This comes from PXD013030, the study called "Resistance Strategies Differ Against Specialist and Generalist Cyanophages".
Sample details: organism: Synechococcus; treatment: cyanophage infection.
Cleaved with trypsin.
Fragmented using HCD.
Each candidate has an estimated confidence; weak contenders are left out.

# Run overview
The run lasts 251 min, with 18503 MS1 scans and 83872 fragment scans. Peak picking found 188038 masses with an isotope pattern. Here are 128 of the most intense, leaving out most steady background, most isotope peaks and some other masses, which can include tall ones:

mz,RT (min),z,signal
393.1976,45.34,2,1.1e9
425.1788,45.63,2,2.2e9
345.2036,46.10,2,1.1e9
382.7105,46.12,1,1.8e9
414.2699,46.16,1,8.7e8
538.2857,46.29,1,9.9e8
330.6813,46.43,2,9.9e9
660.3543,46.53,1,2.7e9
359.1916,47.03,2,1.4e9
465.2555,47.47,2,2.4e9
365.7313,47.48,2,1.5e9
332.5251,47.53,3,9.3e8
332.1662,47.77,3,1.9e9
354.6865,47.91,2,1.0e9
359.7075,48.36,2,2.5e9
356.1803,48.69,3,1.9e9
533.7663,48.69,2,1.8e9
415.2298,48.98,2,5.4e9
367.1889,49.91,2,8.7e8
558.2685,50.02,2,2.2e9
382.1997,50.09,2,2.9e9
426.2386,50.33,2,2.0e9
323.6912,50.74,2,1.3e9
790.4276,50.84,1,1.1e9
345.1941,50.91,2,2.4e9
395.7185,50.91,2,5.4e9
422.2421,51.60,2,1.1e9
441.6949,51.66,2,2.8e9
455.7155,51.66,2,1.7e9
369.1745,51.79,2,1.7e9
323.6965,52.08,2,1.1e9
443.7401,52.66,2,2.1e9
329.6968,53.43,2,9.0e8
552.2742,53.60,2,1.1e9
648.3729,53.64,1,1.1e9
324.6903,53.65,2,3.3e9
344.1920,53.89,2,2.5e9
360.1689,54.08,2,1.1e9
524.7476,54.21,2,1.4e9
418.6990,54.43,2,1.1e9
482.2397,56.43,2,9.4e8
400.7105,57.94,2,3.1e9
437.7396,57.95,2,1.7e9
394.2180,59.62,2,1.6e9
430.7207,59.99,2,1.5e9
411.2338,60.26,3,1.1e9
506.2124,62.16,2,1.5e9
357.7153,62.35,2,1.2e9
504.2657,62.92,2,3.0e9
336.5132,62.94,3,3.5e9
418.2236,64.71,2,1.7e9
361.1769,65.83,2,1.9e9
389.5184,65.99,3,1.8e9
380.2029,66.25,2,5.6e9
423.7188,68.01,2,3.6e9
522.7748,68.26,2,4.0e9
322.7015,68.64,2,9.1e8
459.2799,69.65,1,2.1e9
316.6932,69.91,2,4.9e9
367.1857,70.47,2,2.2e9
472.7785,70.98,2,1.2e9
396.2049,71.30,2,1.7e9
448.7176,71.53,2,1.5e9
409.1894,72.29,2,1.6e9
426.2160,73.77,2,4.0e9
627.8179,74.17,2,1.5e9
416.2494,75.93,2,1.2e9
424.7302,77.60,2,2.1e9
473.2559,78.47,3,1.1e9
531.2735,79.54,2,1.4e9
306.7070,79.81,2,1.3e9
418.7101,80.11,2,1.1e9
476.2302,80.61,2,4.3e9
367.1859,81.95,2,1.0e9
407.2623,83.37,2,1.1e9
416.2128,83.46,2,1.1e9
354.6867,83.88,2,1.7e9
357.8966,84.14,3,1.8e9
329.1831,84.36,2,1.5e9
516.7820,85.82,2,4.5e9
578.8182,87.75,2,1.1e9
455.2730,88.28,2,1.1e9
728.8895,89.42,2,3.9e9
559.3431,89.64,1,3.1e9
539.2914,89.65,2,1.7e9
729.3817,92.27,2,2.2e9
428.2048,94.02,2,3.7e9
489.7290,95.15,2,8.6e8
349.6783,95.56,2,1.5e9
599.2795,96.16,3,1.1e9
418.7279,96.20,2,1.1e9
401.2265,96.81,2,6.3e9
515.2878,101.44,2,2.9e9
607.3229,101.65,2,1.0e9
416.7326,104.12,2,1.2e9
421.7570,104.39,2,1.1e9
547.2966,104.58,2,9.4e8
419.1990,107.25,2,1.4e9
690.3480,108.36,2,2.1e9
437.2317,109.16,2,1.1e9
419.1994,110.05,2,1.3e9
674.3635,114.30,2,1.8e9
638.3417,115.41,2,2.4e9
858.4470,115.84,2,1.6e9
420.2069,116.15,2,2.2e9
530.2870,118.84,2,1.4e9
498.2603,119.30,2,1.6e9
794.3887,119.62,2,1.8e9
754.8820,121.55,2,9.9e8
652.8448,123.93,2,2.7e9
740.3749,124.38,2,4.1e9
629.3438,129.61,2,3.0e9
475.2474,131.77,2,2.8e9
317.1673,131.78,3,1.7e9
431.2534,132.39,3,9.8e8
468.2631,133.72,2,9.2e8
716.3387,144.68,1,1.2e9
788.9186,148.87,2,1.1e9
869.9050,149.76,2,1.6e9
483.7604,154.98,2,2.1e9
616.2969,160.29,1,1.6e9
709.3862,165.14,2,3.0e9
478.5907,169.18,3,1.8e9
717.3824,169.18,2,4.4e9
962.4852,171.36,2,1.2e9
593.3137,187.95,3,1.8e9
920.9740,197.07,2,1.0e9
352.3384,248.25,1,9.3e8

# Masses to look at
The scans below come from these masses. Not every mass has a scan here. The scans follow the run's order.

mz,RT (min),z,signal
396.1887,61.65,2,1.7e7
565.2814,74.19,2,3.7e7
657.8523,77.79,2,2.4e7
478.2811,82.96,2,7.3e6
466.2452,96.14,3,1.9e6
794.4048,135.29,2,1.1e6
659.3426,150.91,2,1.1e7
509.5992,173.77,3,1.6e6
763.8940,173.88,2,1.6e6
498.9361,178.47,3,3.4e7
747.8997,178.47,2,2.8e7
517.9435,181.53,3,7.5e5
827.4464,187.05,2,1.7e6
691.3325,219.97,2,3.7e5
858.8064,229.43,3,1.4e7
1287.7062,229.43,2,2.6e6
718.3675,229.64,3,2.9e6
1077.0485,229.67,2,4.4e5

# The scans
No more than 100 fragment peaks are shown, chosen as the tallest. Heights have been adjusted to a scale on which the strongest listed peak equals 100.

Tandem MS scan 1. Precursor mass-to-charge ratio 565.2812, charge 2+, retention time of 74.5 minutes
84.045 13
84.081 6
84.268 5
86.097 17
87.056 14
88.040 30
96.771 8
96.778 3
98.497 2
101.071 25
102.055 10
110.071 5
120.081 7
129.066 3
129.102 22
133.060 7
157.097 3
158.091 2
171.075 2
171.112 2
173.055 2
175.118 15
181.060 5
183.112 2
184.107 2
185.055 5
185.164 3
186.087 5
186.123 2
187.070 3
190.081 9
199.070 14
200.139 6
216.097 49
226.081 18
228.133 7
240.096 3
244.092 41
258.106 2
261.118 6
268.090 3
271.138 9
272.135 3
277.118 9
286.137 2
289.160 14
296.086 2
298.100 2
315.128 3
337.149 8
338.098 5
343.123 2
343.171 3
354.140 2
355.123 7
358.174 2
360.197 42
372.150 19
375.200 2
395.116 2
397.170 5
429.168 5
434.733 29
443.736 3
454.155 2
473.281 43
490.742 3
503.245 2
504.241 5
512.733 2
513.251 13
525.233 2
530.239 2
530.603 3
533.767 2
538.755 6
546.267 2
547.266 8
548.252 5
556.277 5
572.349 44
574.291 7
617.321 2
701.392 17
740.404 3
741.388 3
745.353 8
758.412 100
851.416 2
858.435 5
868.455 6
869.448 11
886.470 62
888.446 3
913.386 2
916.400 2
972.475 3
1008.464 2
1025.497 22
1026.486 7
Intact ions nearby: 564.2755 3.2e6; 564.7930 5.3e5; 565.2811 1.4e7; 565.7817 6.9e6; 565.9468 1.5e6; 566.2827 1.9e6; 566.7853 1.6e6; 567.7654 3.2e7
Possible sequences: {"NEQGEVLANR": "99%"}
Peaks accounted for: 84.05 (immonium E-H2O), 86.10 (immonium L/I), 87.06 (a1), 101.07 (immonium Q), 102.06 (immonium E), 158.09 (y1-NH3), 175.12 (y1), 186.09 (int(QG)), 187.07 (int(GE)), 216.10 (a2), 226.08 (b2-H2O), 240.10 (int(EQ-H2O)), 244.09 (b2), 258.11 (int(EQ)), 272.14 (y2-NH3), 286.14 (int(GEV)), 289.16 (y2), 315.13 (int(EQG)), 343.17 (y3-NH3), 354.14 (b3-H2O), 355.12 (b3-NH3), 360.20 (y3), 372.15 (b3), 429.17 (b4), 434.73 (y8-H2O^2+), 443.74 (y8^2+), 473.28 (y4), 556.28 (p-H2O^2+), 572.35 (y5), 701.39 (y6), 740.40 (y7-H2O), 741.39 (y7-NH3), 758.41 (y7), 868.46 (y8-H2O), 869.45 (y8-NH3), 886.47 (y8)

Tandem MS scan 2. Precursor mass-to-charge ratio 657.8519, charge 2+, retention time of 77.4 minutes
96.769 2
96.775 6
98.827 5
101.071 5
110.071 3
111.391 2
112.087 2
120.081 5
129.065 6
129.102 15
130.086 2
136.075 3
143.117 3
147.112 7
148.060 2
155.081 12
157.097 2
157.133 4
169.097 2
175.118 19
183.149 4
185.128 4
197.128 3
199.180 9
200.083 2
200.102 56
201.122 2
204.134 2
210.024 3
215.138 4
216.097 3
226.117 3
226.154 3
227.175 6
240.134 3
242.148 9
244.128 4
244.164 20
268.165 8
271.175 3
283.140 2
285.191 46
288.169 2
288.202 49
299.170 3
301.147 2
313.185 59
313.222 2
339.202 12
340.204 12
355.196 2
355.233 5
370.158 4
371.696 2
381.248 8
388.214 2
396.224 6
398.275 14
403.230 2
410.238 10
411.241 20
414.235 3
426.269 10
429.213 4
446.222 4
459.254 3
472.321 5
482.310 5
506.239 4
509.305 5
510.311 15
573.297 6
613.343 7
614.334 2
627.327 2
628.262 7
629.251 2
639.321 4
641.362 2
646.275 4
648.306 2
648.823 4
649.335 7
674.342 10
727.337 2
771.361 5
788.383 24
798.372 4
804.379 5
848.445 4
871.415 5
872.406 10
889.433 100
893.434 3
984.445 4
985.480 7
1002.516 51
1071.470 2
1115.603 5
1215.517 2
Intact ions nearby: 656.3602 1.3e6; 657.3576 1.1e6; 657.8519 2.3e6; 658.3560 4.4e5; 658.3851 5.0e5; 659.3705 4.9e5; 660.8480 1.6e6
Possible sequences: {"AGALITNTNSQPK": "99%"}
Peaks accounted for: 101.07 (a2), 129.07 (b2), 129.10 (y1-H2O), 130.09 (y1-NH3), 147.11 (y1), 157.13 (int(AL-CO)), 185.13 (int(AL)), 197.13 (int(IT-H2O)), 199.18 (int(LI-CO)), 200.10 (b3), 215.14 (int(IT)), 216.10 (int(TN)), 226.12 (int(QP)), 226.15 (y2-H2O), 227.18 (int(LI)), 242.15 (int(GAL)), 244.16 (y2), 285.19 (a4), 313.19 (b4), 355.20 (y3-NH3), 355.23 (int(GALI)), 398.28 (a5), 426.27 (b5), 459.25 (y4), 509.31 (b6-H2O), 573.30 (y5), 641.36 (b7), 649.34 (p-NH3^2+), 674.34 (y6), 771.36 (y7-NH3), 788.38 (y7), 871.42 (y8-H2O), 872.41 (y8-NH3), 889.43 (y8), 1002.52 (y9), 1115.60 (y10)

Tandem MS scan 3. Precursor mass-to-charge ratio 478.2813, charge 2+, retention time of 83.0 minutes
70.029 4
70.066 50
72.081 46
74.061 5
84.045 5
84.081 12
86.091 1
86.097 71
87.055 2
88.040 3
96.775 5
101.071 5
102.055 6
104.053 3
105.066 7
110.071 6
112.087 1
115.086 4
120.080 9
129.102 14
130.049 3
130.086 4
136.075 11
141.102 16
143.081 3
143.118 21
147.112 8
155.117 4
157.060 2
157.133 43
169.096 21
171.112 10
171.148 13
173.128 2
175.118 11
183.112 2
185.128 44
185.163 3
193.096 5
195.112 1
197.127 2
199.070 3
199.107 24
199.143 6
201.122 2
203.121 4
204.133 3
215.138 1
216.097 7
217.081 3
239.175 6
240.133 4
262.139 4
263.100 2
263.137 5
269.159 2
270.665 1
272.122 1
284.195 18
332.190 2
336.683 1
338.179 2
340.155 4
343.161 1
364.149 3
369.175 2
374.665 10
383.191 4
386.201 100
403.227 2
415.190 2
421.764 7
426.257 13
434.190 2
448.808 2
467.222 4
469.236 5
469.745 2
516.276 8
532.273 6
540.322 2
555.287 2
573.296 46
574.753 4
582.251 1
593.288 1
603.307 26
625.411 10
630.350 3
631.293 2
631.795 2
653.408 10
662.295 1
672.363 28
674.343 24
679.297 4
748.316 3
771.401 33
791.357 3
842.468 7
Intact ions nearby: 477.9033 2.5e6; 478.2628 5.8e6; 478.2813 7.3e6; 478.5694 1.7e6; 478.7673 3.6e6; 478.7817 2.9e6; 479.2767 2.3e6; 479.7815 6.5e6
Possible sequences: {"LAVVGPSGAGK": "99%"}
Peaks accounted for: 70.07 (immonium P), 72.08 (immonium V), 84.08 (immonium K-NH3), 86.10 (immonium L/I), 129.10 (y1-H2O), 130.09 (y1-NH3), 147.11 (y1), 157.13 (a2), 185.13 (b2), 204.13 (y2), 216.10 (int(SGA)), 284.20 (b3), 332.19 (y4), 336.68 (y8^2+), 516.28 (y6), 555.29 (y7-H2O), 573.30 (y7), 672.36 (y8), 842.47 (y10)

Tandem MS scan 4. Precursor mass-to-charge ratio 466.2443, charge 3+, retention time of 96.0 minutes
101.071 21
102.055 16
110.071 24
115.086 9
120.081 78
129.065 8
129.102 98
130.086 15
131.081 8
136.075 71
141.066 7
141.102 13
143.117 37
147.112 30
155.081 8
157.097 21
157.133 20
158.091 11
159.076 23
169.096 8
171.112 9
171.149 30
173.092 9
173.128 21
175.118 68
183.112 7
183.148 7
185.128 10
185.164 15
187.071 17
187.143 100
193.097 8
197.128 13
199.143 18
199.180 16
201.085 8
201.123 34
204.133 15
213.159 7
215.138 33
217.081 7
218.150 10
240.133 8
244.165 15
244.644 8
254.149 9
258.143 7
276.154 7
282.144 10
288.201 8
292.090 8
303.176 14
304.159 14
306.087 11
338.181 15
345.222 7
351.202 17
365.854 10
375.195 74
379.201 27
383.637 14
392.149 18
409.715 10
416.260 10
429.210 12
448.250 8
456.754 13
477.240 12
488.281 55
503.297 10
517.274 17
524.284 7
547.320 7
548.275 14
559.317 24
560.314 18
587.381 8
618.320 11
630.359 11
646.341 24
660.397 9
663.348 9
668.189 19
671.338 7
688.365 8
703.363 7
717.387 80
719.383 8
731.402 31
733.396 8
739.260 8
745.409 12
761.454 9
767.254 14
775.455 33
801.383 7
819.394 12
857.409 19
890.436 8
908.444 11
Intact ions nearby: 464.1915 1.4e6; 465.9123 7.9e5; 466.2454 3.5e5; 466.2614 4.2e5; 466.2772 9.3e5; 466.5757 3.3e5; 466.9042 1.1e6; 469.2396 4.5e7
Possible sequences: {"LSHPLDSSAIAER with an M+1 precursor": "99%"}
Peaks accounted for: 102.06 (immonium E), 110.07 (immonium H), 158.09 (y1-NH3), 173.13 (a2), 175.12 (y1), 183.11 (b2-H2O), 201.12 (b2), 244.64 (y4^2+), 304.16 (y2), 338.18 (b3), 375.20 (y3), 488.28 (y4), 559.32 (y5), 663.35 (b6), 819.39 (b8-H2O), 890.44 (b9-H2O), 908.44 (b9)

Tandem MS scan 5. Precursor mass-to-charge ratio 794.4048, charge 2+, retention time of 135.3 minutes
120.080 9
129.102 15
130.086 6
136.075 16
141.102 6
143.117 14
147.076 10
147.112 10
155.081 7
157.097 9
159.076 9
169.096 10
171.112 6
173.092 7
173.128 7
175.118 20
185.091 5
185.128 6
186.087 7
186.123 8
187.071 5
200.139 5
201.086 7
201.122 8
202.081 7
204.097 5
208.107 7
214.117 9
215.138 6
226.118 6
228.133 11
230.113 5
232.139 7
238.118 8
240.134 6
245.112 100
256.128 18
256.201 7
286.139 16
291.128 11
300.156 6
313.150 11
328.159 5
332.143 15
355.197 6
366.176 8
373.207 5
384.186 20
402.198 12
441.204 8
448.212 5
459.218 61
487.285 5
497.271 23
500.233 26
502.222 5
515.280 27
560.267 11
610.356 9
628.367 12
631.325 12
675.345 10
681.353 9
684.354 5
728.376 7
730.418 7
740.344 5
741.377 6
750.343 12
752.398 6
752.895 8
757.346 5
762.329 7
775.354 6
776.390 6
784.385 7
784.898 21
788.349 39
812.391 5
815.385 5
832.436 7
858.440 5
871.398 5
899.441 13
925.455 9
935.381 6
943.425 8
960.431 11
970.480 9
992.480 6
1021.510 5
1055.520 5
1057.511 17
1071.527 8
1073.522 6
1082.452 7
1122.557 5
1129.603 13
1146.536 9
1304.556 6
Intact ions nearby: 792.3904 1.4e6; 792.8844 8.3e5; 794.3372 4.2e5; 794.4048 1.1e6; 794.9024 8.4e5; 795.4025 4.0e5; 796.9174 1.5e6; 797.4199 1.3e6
Possible sequences: {"SAATALIGQTNTPASGGA": "99%"}
Peaks accounted for: 147.08 (y2), 159.08 (b2), 186.09 (y3-H2O), 202.08 (int(SGG)), 204.10 (y3), 230.11 (b3), 238.12 (int(PAS-H2O)), 256.13 (int(PAS)), 291.13 (y4), 313.15 (b4-H2O), 384.19 (b5-H2O), 402.20 (b5), 441.20 (y6-H2O), 459.22 (y6), 487.29 (a6), 497.27 (b6-H2O), 515.28 (b6), 560.27 (y7), 610.36 (b7-H2O), 628.37 (b7), 757.35 (y9-H2O), 775.35 (y9), 960.43 (y11), 1055.52 (y12-H2O), 1073.52 (y12)

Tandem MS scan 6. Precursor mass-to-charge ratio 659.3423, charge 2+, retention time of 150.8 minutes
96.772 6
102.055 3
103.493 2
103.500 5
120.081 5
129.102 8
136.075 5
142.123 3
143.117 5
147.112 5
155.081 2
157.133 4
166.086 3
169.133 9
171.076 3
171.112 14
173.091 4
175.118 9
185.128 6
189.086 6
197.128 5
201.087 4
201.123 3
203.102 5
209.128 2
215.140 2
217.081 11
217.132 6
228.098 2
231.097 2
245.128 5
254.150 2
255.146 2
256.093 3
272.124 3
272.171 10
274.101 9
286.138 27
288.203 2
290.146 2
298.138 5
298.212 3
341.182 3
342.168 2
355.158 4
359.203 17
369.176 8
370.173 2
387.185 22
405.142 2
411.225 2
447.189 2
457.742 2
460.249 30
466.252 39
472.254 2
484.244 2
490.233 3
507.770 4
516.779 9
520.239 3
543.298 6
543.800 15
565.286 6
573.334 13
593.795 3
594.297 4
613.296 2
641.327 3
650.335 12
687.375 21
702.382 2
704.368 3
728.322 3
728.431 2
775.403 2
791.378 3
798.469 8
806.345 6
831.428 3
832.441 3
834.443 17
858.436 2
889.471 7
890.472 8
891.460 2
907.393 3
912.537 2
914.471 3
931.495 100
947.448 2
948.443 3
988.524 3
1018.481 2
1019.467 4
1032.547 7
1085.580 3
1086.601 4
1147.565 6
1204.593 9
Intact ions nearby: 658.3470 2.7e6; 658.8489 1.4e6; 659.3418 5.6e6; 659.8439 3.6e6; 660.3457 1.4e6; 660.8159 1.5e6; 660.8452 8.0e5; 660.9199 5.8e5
Possible sequences: {"LGDTPFNITSPR": "99%"}
Peaks accounted for: 120.08 (immonium F), 143.12 (a2), 171.08 (int(TS-H2O)), 171.11 (b2), 175.12 (y1), 189.09 (int(TS)), 197.13 (int(IT-H2O)), 215.14 (int(IT)), 217.08 (int(DT)), 217.13 (int(PF-CO)), 245.13 (int(PF)), 255.15 (y2-NH3), 256.09 (int(GDT-H2O)), 272.17 (y2), 274.10 (int(GDT)), 286.14 (b3), 359.20 (y3), 369.18 (b4-H2O), 387.19 (b4), 457.74 (y8-NH3^2+), 460.25 (y4), 466.25 (y8^2+), 472.25 (int(PFNI)), 507.77 (y9-H2O^2+), 516.78 (y9^2+), 565.29 (y10-H2O^2+), 573.33 (y5), 593.80 (y11-H2O^2+), 594.30 (y11-H2O^2+ iso1), 613.30 (b6-H2O), 650.34 (p-H2O^2+), 687.38 (y6), 728.32 (b7-NH3), 834.44 (y7), 858.44 (b8), 914.47 (y8-NH3), 931.50 (y8), 1032.55 (y9), 1147.57 (y10), 1204.59 (y11)

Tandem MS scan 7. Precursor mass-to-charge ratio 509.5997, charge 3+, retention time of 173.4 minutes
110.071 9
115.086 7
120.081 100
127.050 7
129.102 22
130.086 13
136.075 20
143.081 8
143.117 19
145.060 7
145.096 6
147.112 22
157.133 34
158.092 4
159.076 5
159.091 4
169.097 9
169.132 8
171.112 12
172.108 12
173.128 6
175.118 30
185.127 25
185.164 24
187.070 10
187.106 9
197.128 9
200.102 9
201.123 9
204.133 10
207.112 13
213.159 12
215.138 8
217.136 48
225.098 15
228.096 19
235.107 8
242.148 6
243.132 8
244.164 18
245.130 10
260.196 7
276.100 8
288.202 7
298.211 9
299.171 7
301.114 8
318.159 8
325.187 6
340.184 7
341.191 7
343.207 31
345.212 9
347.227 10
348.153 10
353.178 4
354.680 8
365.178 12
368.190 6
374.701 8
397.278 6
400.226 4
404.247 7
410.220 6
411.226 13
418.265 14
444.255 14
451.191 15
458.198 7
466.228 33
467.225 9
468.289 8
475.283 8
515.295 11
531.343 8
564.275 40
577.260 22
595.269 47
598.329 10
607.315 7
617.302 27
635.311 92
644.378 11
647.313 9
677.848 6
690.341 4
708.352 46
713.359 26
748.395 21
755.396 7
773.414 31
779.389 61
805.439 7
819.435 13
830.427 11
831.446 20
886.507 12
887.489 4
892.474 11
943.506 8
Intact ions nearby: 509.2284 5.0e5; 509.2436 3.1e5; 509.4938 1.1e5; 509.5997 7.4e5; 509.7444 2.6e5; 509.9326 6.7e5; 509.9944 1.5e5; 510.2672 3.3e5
Possible sequences: {"HSPELAIALETW(diox)K": "90%"}
Peaks accounted for: 110.07 (immonium H), 129.10 (y1-H2O), 130.09 (y1-NH3), 147.11 (y1), 159.09 (immonium W), 225.10 (b2), 298.21 (int(LAI)), 318.16 (b6^2+), 340.18 (int(PEL)), 348.15 (y2-NH3), 354.68 (y5^2+), 365.18 (y2), 374.70 (b7^2+), 410.22 (b8^2+), 451.19 (b4), 466.23 (y3), 564.28 (b5), 577.26 (y4-H2O), 595.27 (y4), 607.32 (a6), 617.30 (b6-H2O), 635.31 (b6), 690.34 (y5-H2O), 708.35 (y5), 748.40 (b7), 779.39 (y6), 819.44 (b8), 892.47 (y7)

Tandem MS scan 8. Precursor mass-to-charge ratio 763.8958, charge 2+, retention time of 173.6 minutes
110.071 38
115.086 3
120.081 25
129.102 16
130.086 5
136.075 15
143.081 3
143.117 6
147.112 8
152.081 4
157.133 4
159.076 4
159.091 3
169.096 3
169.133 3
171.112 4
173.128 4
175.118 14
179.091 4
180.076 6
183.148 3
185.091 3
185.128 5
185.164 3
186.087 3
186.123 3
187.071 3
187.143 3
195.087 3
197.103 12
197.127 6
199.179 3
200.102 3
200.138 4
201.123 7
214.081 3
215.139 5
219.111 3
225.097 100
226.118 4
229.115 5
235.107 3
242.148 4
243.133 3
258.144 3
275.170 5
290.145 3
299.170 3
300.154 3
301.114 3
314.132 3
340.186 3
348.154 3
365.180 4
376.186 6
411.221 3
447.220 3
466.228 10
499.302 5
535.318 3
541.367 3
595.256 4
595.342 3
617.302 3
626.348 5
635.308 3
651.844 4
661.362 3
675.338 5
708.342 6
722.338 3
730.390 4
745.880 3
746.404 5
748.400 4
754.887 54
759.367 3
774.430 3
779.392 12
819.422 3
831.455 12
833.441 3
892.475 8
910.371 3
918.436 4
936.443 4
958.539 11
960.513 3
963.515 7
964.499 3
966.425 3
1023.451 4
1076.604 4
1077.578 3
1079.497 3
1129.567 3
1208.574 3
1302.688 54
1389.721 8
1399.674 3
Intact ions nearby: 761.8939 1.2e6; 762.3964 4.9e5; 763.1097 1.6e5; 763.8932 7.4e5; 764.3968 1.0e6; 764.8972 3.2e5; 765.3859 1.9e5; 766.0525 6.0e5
Same neutral mass as scan 7, in a different charge state and at about the same time. The peaks in common include scan 7's b7, b8, y1, y2, y3, y5, y6 and y7.
Possible sequences: {"HSPELAIALETW(diox)K": "90%"}
Peaks accounted for: 110.07 (immonium H), 129.10 (y1-H2O), 130.09 (y1-NH3), 147.11 (y1), 157.13 (int(LA-CO)), 159.09 (immonium W), 185.09 (int(SP)), 185.13 (int(LA)), 197.10 (a2), 215.14 (int(EL-CO)), 225.10 (b2), 243.13 (int(EL)), 314.13 (int(SPE)), 340.19 (int(PEL)), 348.15 (y2-NH3), 365.18 (y2), 411.22 (int(PELA)), 466.23 (y3), 595.34 (int(PELAIA)), 617.30 (b6-H2O), 635.31 (b6), 651.84 (y11^2+), 708.34 (y5), 730.39 (b7-H2O), 748.40 (b7), 754.89 (p-H2O^2+), 779.39 (y6), 819.42 (b8), 892.48 (y7), 963.52 (y8), 1076.60 (y9), 1302.69 (y11), 1389.72 (y12)

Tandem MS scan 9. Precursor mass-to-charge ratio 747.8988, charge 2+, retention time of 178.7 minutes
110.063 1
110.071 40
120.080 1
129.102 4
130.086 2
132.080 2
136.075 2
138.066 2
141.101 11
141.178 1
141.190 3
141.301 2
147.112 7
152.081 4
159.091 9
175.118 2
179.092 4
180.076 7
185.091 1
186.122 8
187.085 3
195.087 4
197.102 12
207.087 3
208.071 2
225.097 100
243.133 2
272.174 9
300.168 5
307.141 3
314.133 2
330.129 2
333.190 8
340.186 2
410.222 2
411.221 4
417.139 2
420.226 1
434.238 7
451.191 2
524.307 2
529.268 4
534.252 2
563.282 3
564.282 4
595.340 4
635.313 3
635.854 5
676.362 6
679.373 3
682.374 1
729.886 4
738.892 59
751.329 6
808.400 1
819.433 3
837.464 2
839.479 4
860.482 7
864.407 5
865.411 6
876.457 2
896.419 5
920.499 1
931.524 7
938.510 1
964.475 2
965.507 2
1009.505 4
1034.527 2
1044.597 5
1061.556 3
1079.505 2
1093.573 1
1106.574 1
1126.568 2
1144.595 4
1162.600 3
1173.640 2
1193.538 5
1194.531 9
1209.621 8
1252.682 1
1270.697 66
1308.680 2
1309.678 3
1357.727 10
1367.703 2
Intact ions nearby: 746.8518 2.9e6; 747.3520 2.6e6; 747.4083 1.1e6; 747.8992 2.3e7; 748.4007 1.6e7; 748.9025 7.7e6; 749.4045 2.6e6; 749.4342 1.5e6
Relative to scan 8, this peptide measures about 31.99 Da lighter. Recurring here: that scan's b2, b6, b8 and y1. Shifted by that mass: that scan's y2 to 333.19, y3 to 434.24, y5 to 676.36, y7 to 860.48, y8 to 931.52.
Possible sequences: {"HSPELAIALETWK": "99%"}
Peaks accounted for: 110.07 (immonium H), 129.10 (y1-H2O), 130.09 (y1-NH3), 147.11 (y1), 159.09 (immonium W), 185.09 (int(SP)), 197.10 (a2), 207.09 (b2-H2O), 225.10 (b2), 243.13 (int(EL)), 314.13 (int(SPE)), 333.19 (y2), 340.19 (int(PEL)), 410.22 (b8^2+), 411.22 (int(PELA)), 434.24 (y3), 451.19 (b4), 524.31 (int(PELAI)), 563.28 (y4), 564.28 (b5), 595.34 (int(PELAIA)), 635.31 (b6), 635.85 (y11^2+), 676.36 (y5), 679.37 (y12^2+), 738.89 (p-H2O^2+), 819.43 (b8), 860.48 (y7), 931.52 (y8), 1044.60 (y9), 1061.56 (b10), 1144.60 (b11-H2O), 1162.60 (b11), 1173.64 (y10), 1252.68 (y11-H2O), 1270.70 (y11), 1357.73 (y12)

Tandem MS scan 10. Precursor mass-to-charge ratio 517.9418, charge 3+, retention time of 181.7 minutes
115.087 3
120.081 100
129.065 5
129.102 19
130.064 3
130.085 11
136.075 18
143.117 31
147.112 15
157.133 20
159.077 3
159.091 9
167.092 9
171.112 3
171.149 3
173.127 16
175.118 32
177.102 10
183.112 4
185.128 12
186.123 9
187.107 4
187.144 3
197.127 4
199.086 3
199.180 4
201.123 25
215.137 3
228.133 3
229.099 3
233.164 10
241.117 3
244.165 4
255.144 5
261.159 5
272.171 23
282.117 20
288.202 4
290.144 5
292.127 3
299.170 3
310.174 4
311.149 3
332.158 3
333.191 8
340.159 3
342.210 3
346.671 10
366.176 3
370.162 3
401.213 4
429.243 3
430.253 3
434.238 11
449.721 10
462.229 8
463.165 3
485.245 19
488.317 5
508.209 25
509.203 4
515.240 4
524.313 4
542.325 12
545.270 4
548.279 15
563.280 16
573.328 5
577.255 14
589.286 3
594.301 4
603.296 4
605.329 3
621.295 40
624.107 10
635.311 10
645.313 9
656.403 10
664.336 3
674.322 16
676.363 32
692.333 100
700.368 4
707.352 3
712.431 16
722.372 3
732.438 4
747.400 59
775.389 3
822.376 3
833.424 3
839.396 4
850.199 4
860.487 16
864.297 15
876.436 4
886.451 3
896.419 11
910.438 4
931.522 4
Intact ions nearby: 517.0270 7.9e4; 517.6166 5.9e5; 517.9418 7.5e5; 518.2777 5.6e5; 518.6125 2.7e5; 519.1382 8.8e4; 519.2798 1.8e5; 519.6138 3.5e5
Possible sequences: {"(cam)-HSPELAIALETWK": "35%", "H(cam)SPELAIALETWK": "35%", "another sequence or form": "30%"}
Peaks accounted for, assuming the first: 129.10 (y1-H2O), 130.09 (y1-NH3), 147.11 (y1), 159.09 (immonium W), 167.09 (a1), 282.12 (b2), 311.15 (b5^2+), 333.19 (y2), 346.67 (b6^2+), 434.24 (y3), 508.21 (b4), 545.27 (y4-H2O), 563.28 (y4), 621.30 (b5), 664.34 (a6), 674.32 (b6-H2O), 676.36 (y5), 692.33 (b6), 747.40 (y6), 860.49 (y7), 931.52 (y8)

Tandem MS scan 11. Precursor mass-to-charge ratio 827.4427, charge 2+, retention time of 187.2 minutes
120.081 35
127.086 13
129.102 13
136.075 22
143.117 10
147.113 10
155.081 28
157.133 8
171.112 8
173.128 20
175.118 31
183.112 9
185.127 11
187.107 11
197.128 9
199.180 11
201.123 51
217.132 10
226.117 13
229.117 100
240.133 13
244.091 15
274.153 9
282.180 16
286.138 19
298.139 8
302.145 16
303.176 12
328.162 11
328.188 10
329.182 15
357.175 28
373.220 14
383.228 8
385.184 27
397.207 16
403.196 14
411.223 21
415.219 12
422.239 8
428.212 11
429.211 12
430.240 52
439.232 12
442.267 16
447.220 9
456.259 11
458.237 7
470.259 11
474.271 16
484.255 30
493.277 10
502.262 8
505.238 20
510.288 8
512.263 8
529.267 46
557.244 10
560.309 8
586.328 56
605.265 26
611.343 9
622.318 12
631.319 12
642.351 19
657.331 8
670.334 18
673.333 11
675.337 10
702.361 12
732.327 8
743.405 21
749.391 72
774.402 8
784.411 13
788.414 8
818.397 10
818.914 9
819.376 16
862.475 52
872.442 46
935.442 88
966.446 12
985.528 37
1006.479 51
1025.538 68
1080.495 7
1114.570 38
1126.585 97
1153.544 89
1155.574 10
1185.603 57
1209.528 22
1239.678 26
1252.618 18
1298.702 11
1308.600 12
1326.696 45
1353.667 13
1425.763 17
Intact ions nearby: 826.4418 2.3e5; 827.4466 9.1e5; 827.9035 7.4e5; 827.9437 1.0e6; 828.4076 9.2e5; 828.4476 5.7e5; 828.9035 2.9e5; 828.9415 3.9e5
Possible sequences: {"VEVSLTYIYGVGPTR": "99%"}
Peaks accounted for: 136.08 (immonium Y), 175.12 (y1), 201.12 (a2), 229.12 (b2), 328.19 (b3), 373.22 (y3), 397.21 (b4-H2O), 415.22 (b4), 430.24 (y4), 510.29 (b5-H2O), 586.33 (y6), 611.34 (b6-H2O), 749.39 (y7), 774.40 (b7-H2O), 862.48 (y8), 1025.54 (y9), 1126.59 (y10), 1239.68 (y11), 1326.70 (y12), 1425.76 (y13)

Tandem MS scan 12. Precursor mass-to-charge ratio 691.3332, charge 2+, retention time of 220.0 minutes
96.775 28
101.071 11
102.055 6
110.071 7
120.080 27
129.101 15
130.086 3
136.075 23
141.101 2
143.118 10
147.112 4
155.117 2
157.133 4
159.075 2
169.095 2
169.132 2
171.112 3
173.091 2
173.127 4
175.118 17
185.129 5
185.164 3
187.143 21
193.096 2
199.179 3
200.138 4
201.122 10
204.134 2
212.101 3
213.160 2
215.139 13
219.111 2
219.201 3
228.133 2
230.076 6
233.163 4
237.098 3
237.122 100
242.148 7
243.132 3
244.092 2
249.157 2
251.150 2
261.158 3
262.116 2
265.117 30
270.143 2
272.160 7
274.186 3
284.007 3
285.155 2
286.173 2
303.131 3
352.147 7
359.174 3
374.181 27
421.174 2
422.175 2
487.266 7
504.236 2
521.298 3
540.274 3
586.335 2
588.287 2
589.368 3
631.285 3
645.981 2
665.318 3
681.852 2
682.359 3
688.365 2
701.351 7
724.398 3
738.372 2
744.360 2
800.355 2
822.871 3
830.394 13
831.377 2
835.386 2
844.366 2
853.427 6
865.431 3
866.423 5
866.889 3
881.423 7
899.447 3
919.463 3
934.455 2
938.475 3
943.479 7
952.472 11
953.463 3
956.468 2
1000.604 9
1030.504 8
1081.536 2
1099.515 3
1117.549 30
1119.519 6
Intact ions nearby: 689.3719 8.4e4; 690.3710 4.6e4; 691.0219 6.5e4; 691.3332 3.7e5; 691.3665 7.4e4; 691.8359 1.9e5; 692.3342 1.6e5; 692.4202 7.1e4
Possible sequences: {"TYSSLEDVIHAF": "99%"}
Peaks accounted for: 102.06 (immonium E), 110.07 (immonium H), 120.08 (immonium F), 136.08 (immonium Y), 173.13 (int(SL-CO)), 185.16 (int(VI-CO)), 201.12 (int(SL)), 213.16 (int(VI)), 215.14 (int(LE-CO)), 219.11 (y2-H2O), 237.12 (y2), 243.13 (int(LE)), 251.15 (int(IH)), 265.12 (b2), 352.15 (b3), 374.18 (y3), 421.17 (b4-H2O), 487.27 (y4), 586.34 (y5), 701.35 (y6), 830.39 (y7), 943.48 (y8), 1030.50 (y9), 1099.52 (y10-H2O), 1117.55 (y10)

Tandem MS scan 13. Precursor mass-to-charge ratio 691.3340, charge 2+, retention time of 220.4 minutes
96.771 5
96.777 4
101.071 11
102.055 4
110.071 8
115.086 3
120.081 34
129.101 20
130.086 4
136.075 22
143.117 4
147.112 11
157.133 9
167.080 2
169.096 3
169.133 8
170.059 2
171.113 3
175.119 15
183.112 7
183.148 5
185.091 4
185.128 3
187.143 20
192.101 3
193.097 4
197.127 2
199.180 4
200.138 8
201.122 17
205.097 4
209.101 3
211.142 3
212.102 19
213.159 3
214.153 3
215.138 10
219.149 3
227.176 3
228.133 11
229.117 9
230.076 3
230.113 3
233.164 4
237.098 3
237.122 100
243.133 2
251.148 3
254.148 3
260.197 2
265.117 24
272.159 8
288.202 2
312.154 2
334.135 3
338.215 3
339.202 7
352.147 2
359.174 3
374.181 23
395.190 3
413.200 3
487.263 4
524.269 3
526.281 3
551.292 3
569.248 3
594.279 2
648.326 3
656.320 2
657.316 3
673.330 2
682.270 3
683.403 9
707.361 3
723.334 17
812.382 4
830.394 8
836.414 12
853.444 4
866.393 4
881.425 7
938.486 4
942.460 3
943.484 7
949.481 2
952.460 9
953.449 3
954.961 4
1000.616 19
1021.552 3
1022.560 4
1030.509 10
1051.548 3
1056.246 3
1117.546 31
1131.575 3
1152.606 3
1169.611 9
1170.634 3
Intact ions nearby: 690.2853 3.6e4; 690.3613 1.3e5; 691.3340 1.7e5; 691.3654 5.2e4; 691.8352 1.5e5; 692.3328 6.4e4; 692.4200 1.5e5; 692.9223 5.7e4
The same precursor as scan 12 and at about the same time. Recurring here: that scan's b3, y2, y3, y4, y7, y8, y9 and y10.
Possible sequences: {"TYSSLEDVIHAF": "99%"}
Peaks accounted for: 102.06 (immonium E), 110.07 (immonium H), 120.08 (immonium F), 136.08 (immonium Y), 237.12 (y2), 265.12 (b2), 334.14 (b3-H2O), 352.15 (b3), 374.18 (y3), 487.26 (y4), 812.38 (y7-H2O), 830.39 (y7), 943.48 (y8), 1030.51 (y9), 1117.55 (y10)

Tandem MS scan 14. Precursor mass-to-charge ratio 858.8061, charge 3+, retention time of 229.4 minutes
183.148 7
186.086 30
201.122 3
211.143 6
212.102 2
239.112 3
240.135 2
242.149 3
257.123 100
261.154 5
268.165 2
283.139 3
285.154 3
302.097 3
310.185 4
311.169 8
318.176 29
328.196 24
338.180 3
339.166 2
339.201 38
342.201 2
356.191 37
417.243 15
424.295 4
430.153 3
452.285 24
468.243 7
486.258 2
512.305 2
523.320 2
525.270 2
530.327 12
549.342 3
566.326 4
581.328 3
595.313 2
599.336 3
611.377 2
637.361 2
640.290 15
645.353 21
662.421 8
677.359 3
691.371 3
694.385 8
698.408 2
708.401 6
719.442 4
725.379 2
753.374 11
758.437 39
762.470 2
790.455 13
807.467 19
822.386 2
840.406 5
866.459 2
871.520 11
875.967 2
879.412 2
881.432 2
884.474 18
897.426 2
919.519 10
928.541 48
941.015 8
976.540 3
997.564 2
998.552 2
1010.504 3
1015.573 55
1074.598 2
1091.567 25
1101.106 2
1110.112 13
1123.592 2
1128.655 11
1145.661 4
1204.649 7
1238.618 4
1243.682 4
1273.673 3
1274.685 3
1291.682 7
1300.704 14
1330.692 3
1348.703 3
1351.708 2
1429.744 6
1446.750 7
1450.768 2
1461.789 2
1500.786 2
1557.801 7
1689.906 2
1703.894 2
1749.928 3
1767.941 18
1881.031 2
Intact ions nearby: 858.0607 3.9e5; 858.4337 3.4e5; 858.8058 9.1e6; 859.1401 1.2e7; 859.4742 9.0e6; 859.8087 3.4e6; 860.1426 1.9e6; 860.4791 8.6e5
Possible sequences: {"ANAVPIQLPIGAEGDLSGIIDLVGNK": "99%"}
Peaks accounted for: 183.15 (int(PI-CO)), 186.09 (b2), 201.12 (int(LS)), 211.14 (int(PI)), 239.11 (b3-H2O), 242.15 (int(IQ)), 257.12 (b3), 261.15 (y2), 268.17 (int(AVP)), 285.15 (int(NAV)), 302.10 (int(EGD)), 318.18 (y3), 328.20 (a4), 338.18 (b4-H2O), 339.17 (b4-NH3), 339.20 (int(PIQ)), 342.20 (int(IID)), 356.19 (b4), 417.24 (y4), 452.29 (int(PIQL)), 468.24 (int(PIGAE)), 530.33 (y5), 566.33 (b6), 645.35 (y6), 662.42 (int(PIQLPI)), 677.36 (b7-NH3), 694.39 (b7), 758.44 (y7), 807.47 (b8), 871.52 (y8), 875.97 (y18-NH3^2+), 884.47 (y18^2+), 928.54 (y9), 941.02 (y19^2+), 997.56 (y10-H2O), 998.55 (y10-NH3), 1015.57 (y10), 1101.11 (y22-H2O^2+), 1110.11 (y22^2+), 1128.66 (y11), 1145.66 (b12), 1243.68 (y12), 1300.70 (y13), 1429.74 (y14), 1446.75 (b15), 1500.79 (y15), 1557.80 (y16), 1703.89 (b18), 1749.93 (y18-H2O), 1767.94 (y18), 1881.03 (y19)

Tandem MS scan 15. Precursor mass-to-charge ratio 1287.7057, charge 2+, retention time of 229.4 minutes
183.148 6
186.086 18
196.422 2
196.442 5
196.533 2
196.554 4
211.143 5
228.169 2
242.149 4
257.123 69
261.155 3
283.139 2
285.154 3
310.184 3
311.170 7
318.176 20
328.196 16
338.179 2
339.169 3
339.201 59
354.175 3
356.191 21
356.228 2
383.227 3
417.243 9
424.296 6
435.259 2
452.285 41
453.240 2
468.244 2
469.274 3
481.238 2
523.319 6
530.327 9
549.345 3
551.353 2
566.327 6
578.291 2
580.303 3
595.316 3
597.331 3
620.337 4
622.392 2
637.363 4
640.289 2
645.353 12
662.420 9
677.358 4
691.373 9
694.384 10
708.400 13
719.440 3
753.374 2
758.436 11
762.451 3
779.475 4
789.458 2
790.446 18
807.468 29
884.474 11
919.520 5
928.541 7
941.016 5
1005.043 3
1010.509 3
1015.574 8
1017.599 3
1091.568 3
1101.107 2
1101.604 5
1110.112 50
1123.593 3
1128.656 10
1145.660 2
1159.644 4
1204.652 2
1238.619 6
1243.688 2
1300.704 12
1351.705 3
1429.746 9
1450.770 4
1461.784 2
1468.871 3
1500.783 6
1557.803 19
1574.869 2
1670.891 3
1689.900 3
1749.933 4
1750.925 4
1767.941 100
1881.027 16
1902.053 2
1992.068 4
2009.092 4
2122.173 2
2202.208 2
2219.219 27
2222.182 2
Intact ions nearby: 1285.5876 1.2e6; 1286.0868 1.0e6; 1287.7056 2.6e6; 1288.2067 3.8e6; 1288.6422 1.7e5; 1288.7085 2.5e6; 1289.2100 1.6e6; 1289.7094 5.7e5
The same neutral mass as scan 14, at another charge and at about the same time. Shared peaks include that scan's y14, y15, y16, y18, y18^2+, y19, y19^2+ and y22^2+.
Possible sequences: {"ANAVPIQLPIGAEGDLSGIIDLVGNK": "99%"}
Peaks accounted for: 183.15 (int(PI-CO)), 186.09 (b2), 211.14 (int(PI)), 242.15 (int(IQ)), 257.12 (b3), 261.16 (y2), 285.15 (int(NAV)), 318.18 (y3), 328.20 (a4), 338.18 (b4-H2O), 339.20 (int(PIQ)), 356.19 (b4), 417.24 (y4), 452.29 (int(PIQL)), 453.24 (b5), 468.24 (int(PIGAE)), 530.33 (y5), 566.33 (b6), 645.35 (y6), 662.42 (int(PIQLPI)), 677.36 (b7-NH3), 694.38 (b7), 758.44 (y7), 779.48 (a8), 789.46 (b8-H2O), 790.45 (b8-NH3), 807.47 (b8), 884.47 (y18^2+), 928.54 (y9), 941.02 (y19^2+), 1005.04 (y20^2+), 1015.57 (y10), 1017.60 (b10), 1101.11 (y22-H2O^2+), 1101.60 (y22-NH3^2+), 1110.11 (y22^2+), 1128.66 (y11), 1145.66 (b12), 1159.64 (y23^2+), 1243.69 (y12), 1300.70 (y13), 1429.75 (y14), 1500.78 (y15), 1557.80 (y16), 1670.89 (y17), 1749.93 (y18-H2O), 1750.93 (y18-NH3), 1767.94 (y18), 1881.03 (y19), 1992.07 (y20-NH3), 2009.09 (y20), 2122.17 (y21), 2202.21 (y22-NH3), 2219.22 (y22)

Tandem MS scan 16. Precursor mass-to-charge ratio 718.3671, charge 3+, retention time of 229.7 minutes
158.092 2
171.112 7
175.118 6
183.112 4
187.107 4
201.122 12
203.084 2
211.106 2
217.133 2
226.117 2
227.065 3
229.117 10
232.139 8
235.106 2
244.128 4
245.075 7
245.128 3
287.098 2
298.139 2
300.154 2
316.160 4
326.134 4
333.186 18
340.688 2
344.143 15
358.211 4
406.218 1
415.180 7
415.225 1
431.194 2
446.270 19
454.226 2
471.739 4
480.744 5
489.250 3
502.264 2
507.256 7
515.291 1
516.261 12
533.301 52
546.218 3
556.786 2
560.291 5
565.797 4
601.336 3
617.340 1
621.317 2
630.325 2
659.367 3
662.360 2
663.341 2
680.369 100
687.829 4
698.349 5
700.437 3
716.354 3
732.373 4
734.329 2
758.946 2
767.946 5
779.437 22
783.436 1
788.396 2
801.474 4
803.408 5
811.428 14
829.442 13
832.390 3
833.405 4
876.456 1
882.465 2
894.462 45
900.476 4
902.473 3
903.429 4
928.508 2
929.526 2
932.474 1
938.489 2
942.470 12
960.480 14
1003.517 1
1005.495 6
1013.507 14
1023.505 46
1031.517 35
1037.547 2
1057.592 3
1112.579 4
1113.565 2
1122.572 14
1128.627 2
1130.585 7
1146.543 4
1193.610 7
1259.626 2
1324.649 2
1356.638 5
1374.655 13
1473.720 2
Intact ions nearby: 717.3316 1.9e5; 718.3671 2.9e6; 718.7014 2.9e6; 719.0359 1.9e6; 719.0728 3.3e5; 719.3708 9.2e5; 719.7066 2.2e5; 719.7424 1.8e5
Possible sequences: {"EVDKPFLMAVEDVFSITGR": "99%"}
Peaks accounted for: 158.09 (y1-NH3), 171.11 (int(AV)), 175.12 (y1), 201.12 (a2), 203.08 (int(MA)), 211.11 (b2-H2O), 217.13 (int(PF-CO)), 227.07 (int(ED-H2O)), 229.12 (b2), 232.14 (y2), 235.11 (int(FS)), 244.13 (int(DK)), 245.08 (int(ED)), 245.13 (int(PF)), 300.15 (int(AVE)), 316.16 (y3-NH3), 326.13 (b3-H2O), 333.19 (y3), 340.69 (y6^2+), 344.14 (b3), 358.21 (int(PFL)), 406.22 (b7-H2O^2+), 415.18 (int(AVED)), 415.23 (b7^2+), 431.19 (int(MAVE)), 446.27 (y4), 454.23 (b4-H2O), 471.74 (b8-H2O^2+), 480.74 (b8^2+), 489.25 (int(PFLM)), 507.26 (b9-H2O^2+), 515.29 (y5-H2O), 516.26 (b9^2+), 533.30 (y5), 556.79 (b10-H2O^2+), 560.29 (int(PFLMA)), 565.80 (b10^2+), 621.32 (b11-H2O^2+), 662.36 (y6-H2O), 663.34 (y6-NH3), 680.37 (y6), 687.83 (b12^2+), 698.35 (b6-H2O), 716.35 (b6), 779.44 (y7), 811.43 (b7-H2O), 829.44 (b7), 876.46 (y8-H2O), 894.46 (y8), 942.47 (b8-H2O), 960.48 (b8), 1003.52 (y18-H2O^2+), 1005.50 (y9-H2O), 1013.51 (b9-H2O), 1023.51 (y9), 1031.52 (b9), 1112.58 (b10-H2O), 1113.57 (b10-NH3), 1122.57 (y10), 1130.59 (b10), 1193.61 (y11), 1259.63 (b11), 1324.65 (y12), 1356.64 (b12-H2O), 1374.66 (b12), 1473.72 (b13)

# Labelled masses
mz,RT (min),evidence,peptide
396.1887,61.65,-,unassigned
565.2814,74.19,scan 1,NEQGEVLANR
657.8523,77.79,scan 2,AGALITNTNSQPK
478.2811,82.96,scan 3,LAVVGPSGAGK
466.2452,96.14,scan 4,LSHPLDSSAIAER with an M+1 precursor
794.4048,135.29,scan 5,SAATALIGQTNTPASGGA
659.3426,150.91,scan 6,LGDTPFNITSPR
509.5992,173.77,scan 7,HSPELAIALETW(diox)K
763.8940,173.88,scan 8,HSPELAIALETW(diox)K
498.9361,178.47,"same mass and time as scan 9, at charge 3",HSPELAIALETWK
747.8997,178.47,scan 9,HSPELAIALETWK
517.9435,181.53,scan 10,(cam)-HSPELAIALETWK (only a guess)
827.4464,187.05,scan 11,VEVSLTYIYGVGPTR
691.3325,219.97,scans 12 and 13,TYSSLEDVIHAF
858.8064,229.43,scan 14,ANAVPIQLPIGAEGDLSGIIDLVGNK
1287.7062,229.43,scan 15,ANAVPIQLPIGAEGDLSGIIDLVGNK
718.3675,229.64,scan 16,EVDKPFLMAVEDVFSITGR
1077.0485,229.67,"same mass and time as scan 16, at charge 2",EVDKPFLMAVEDVFSITGR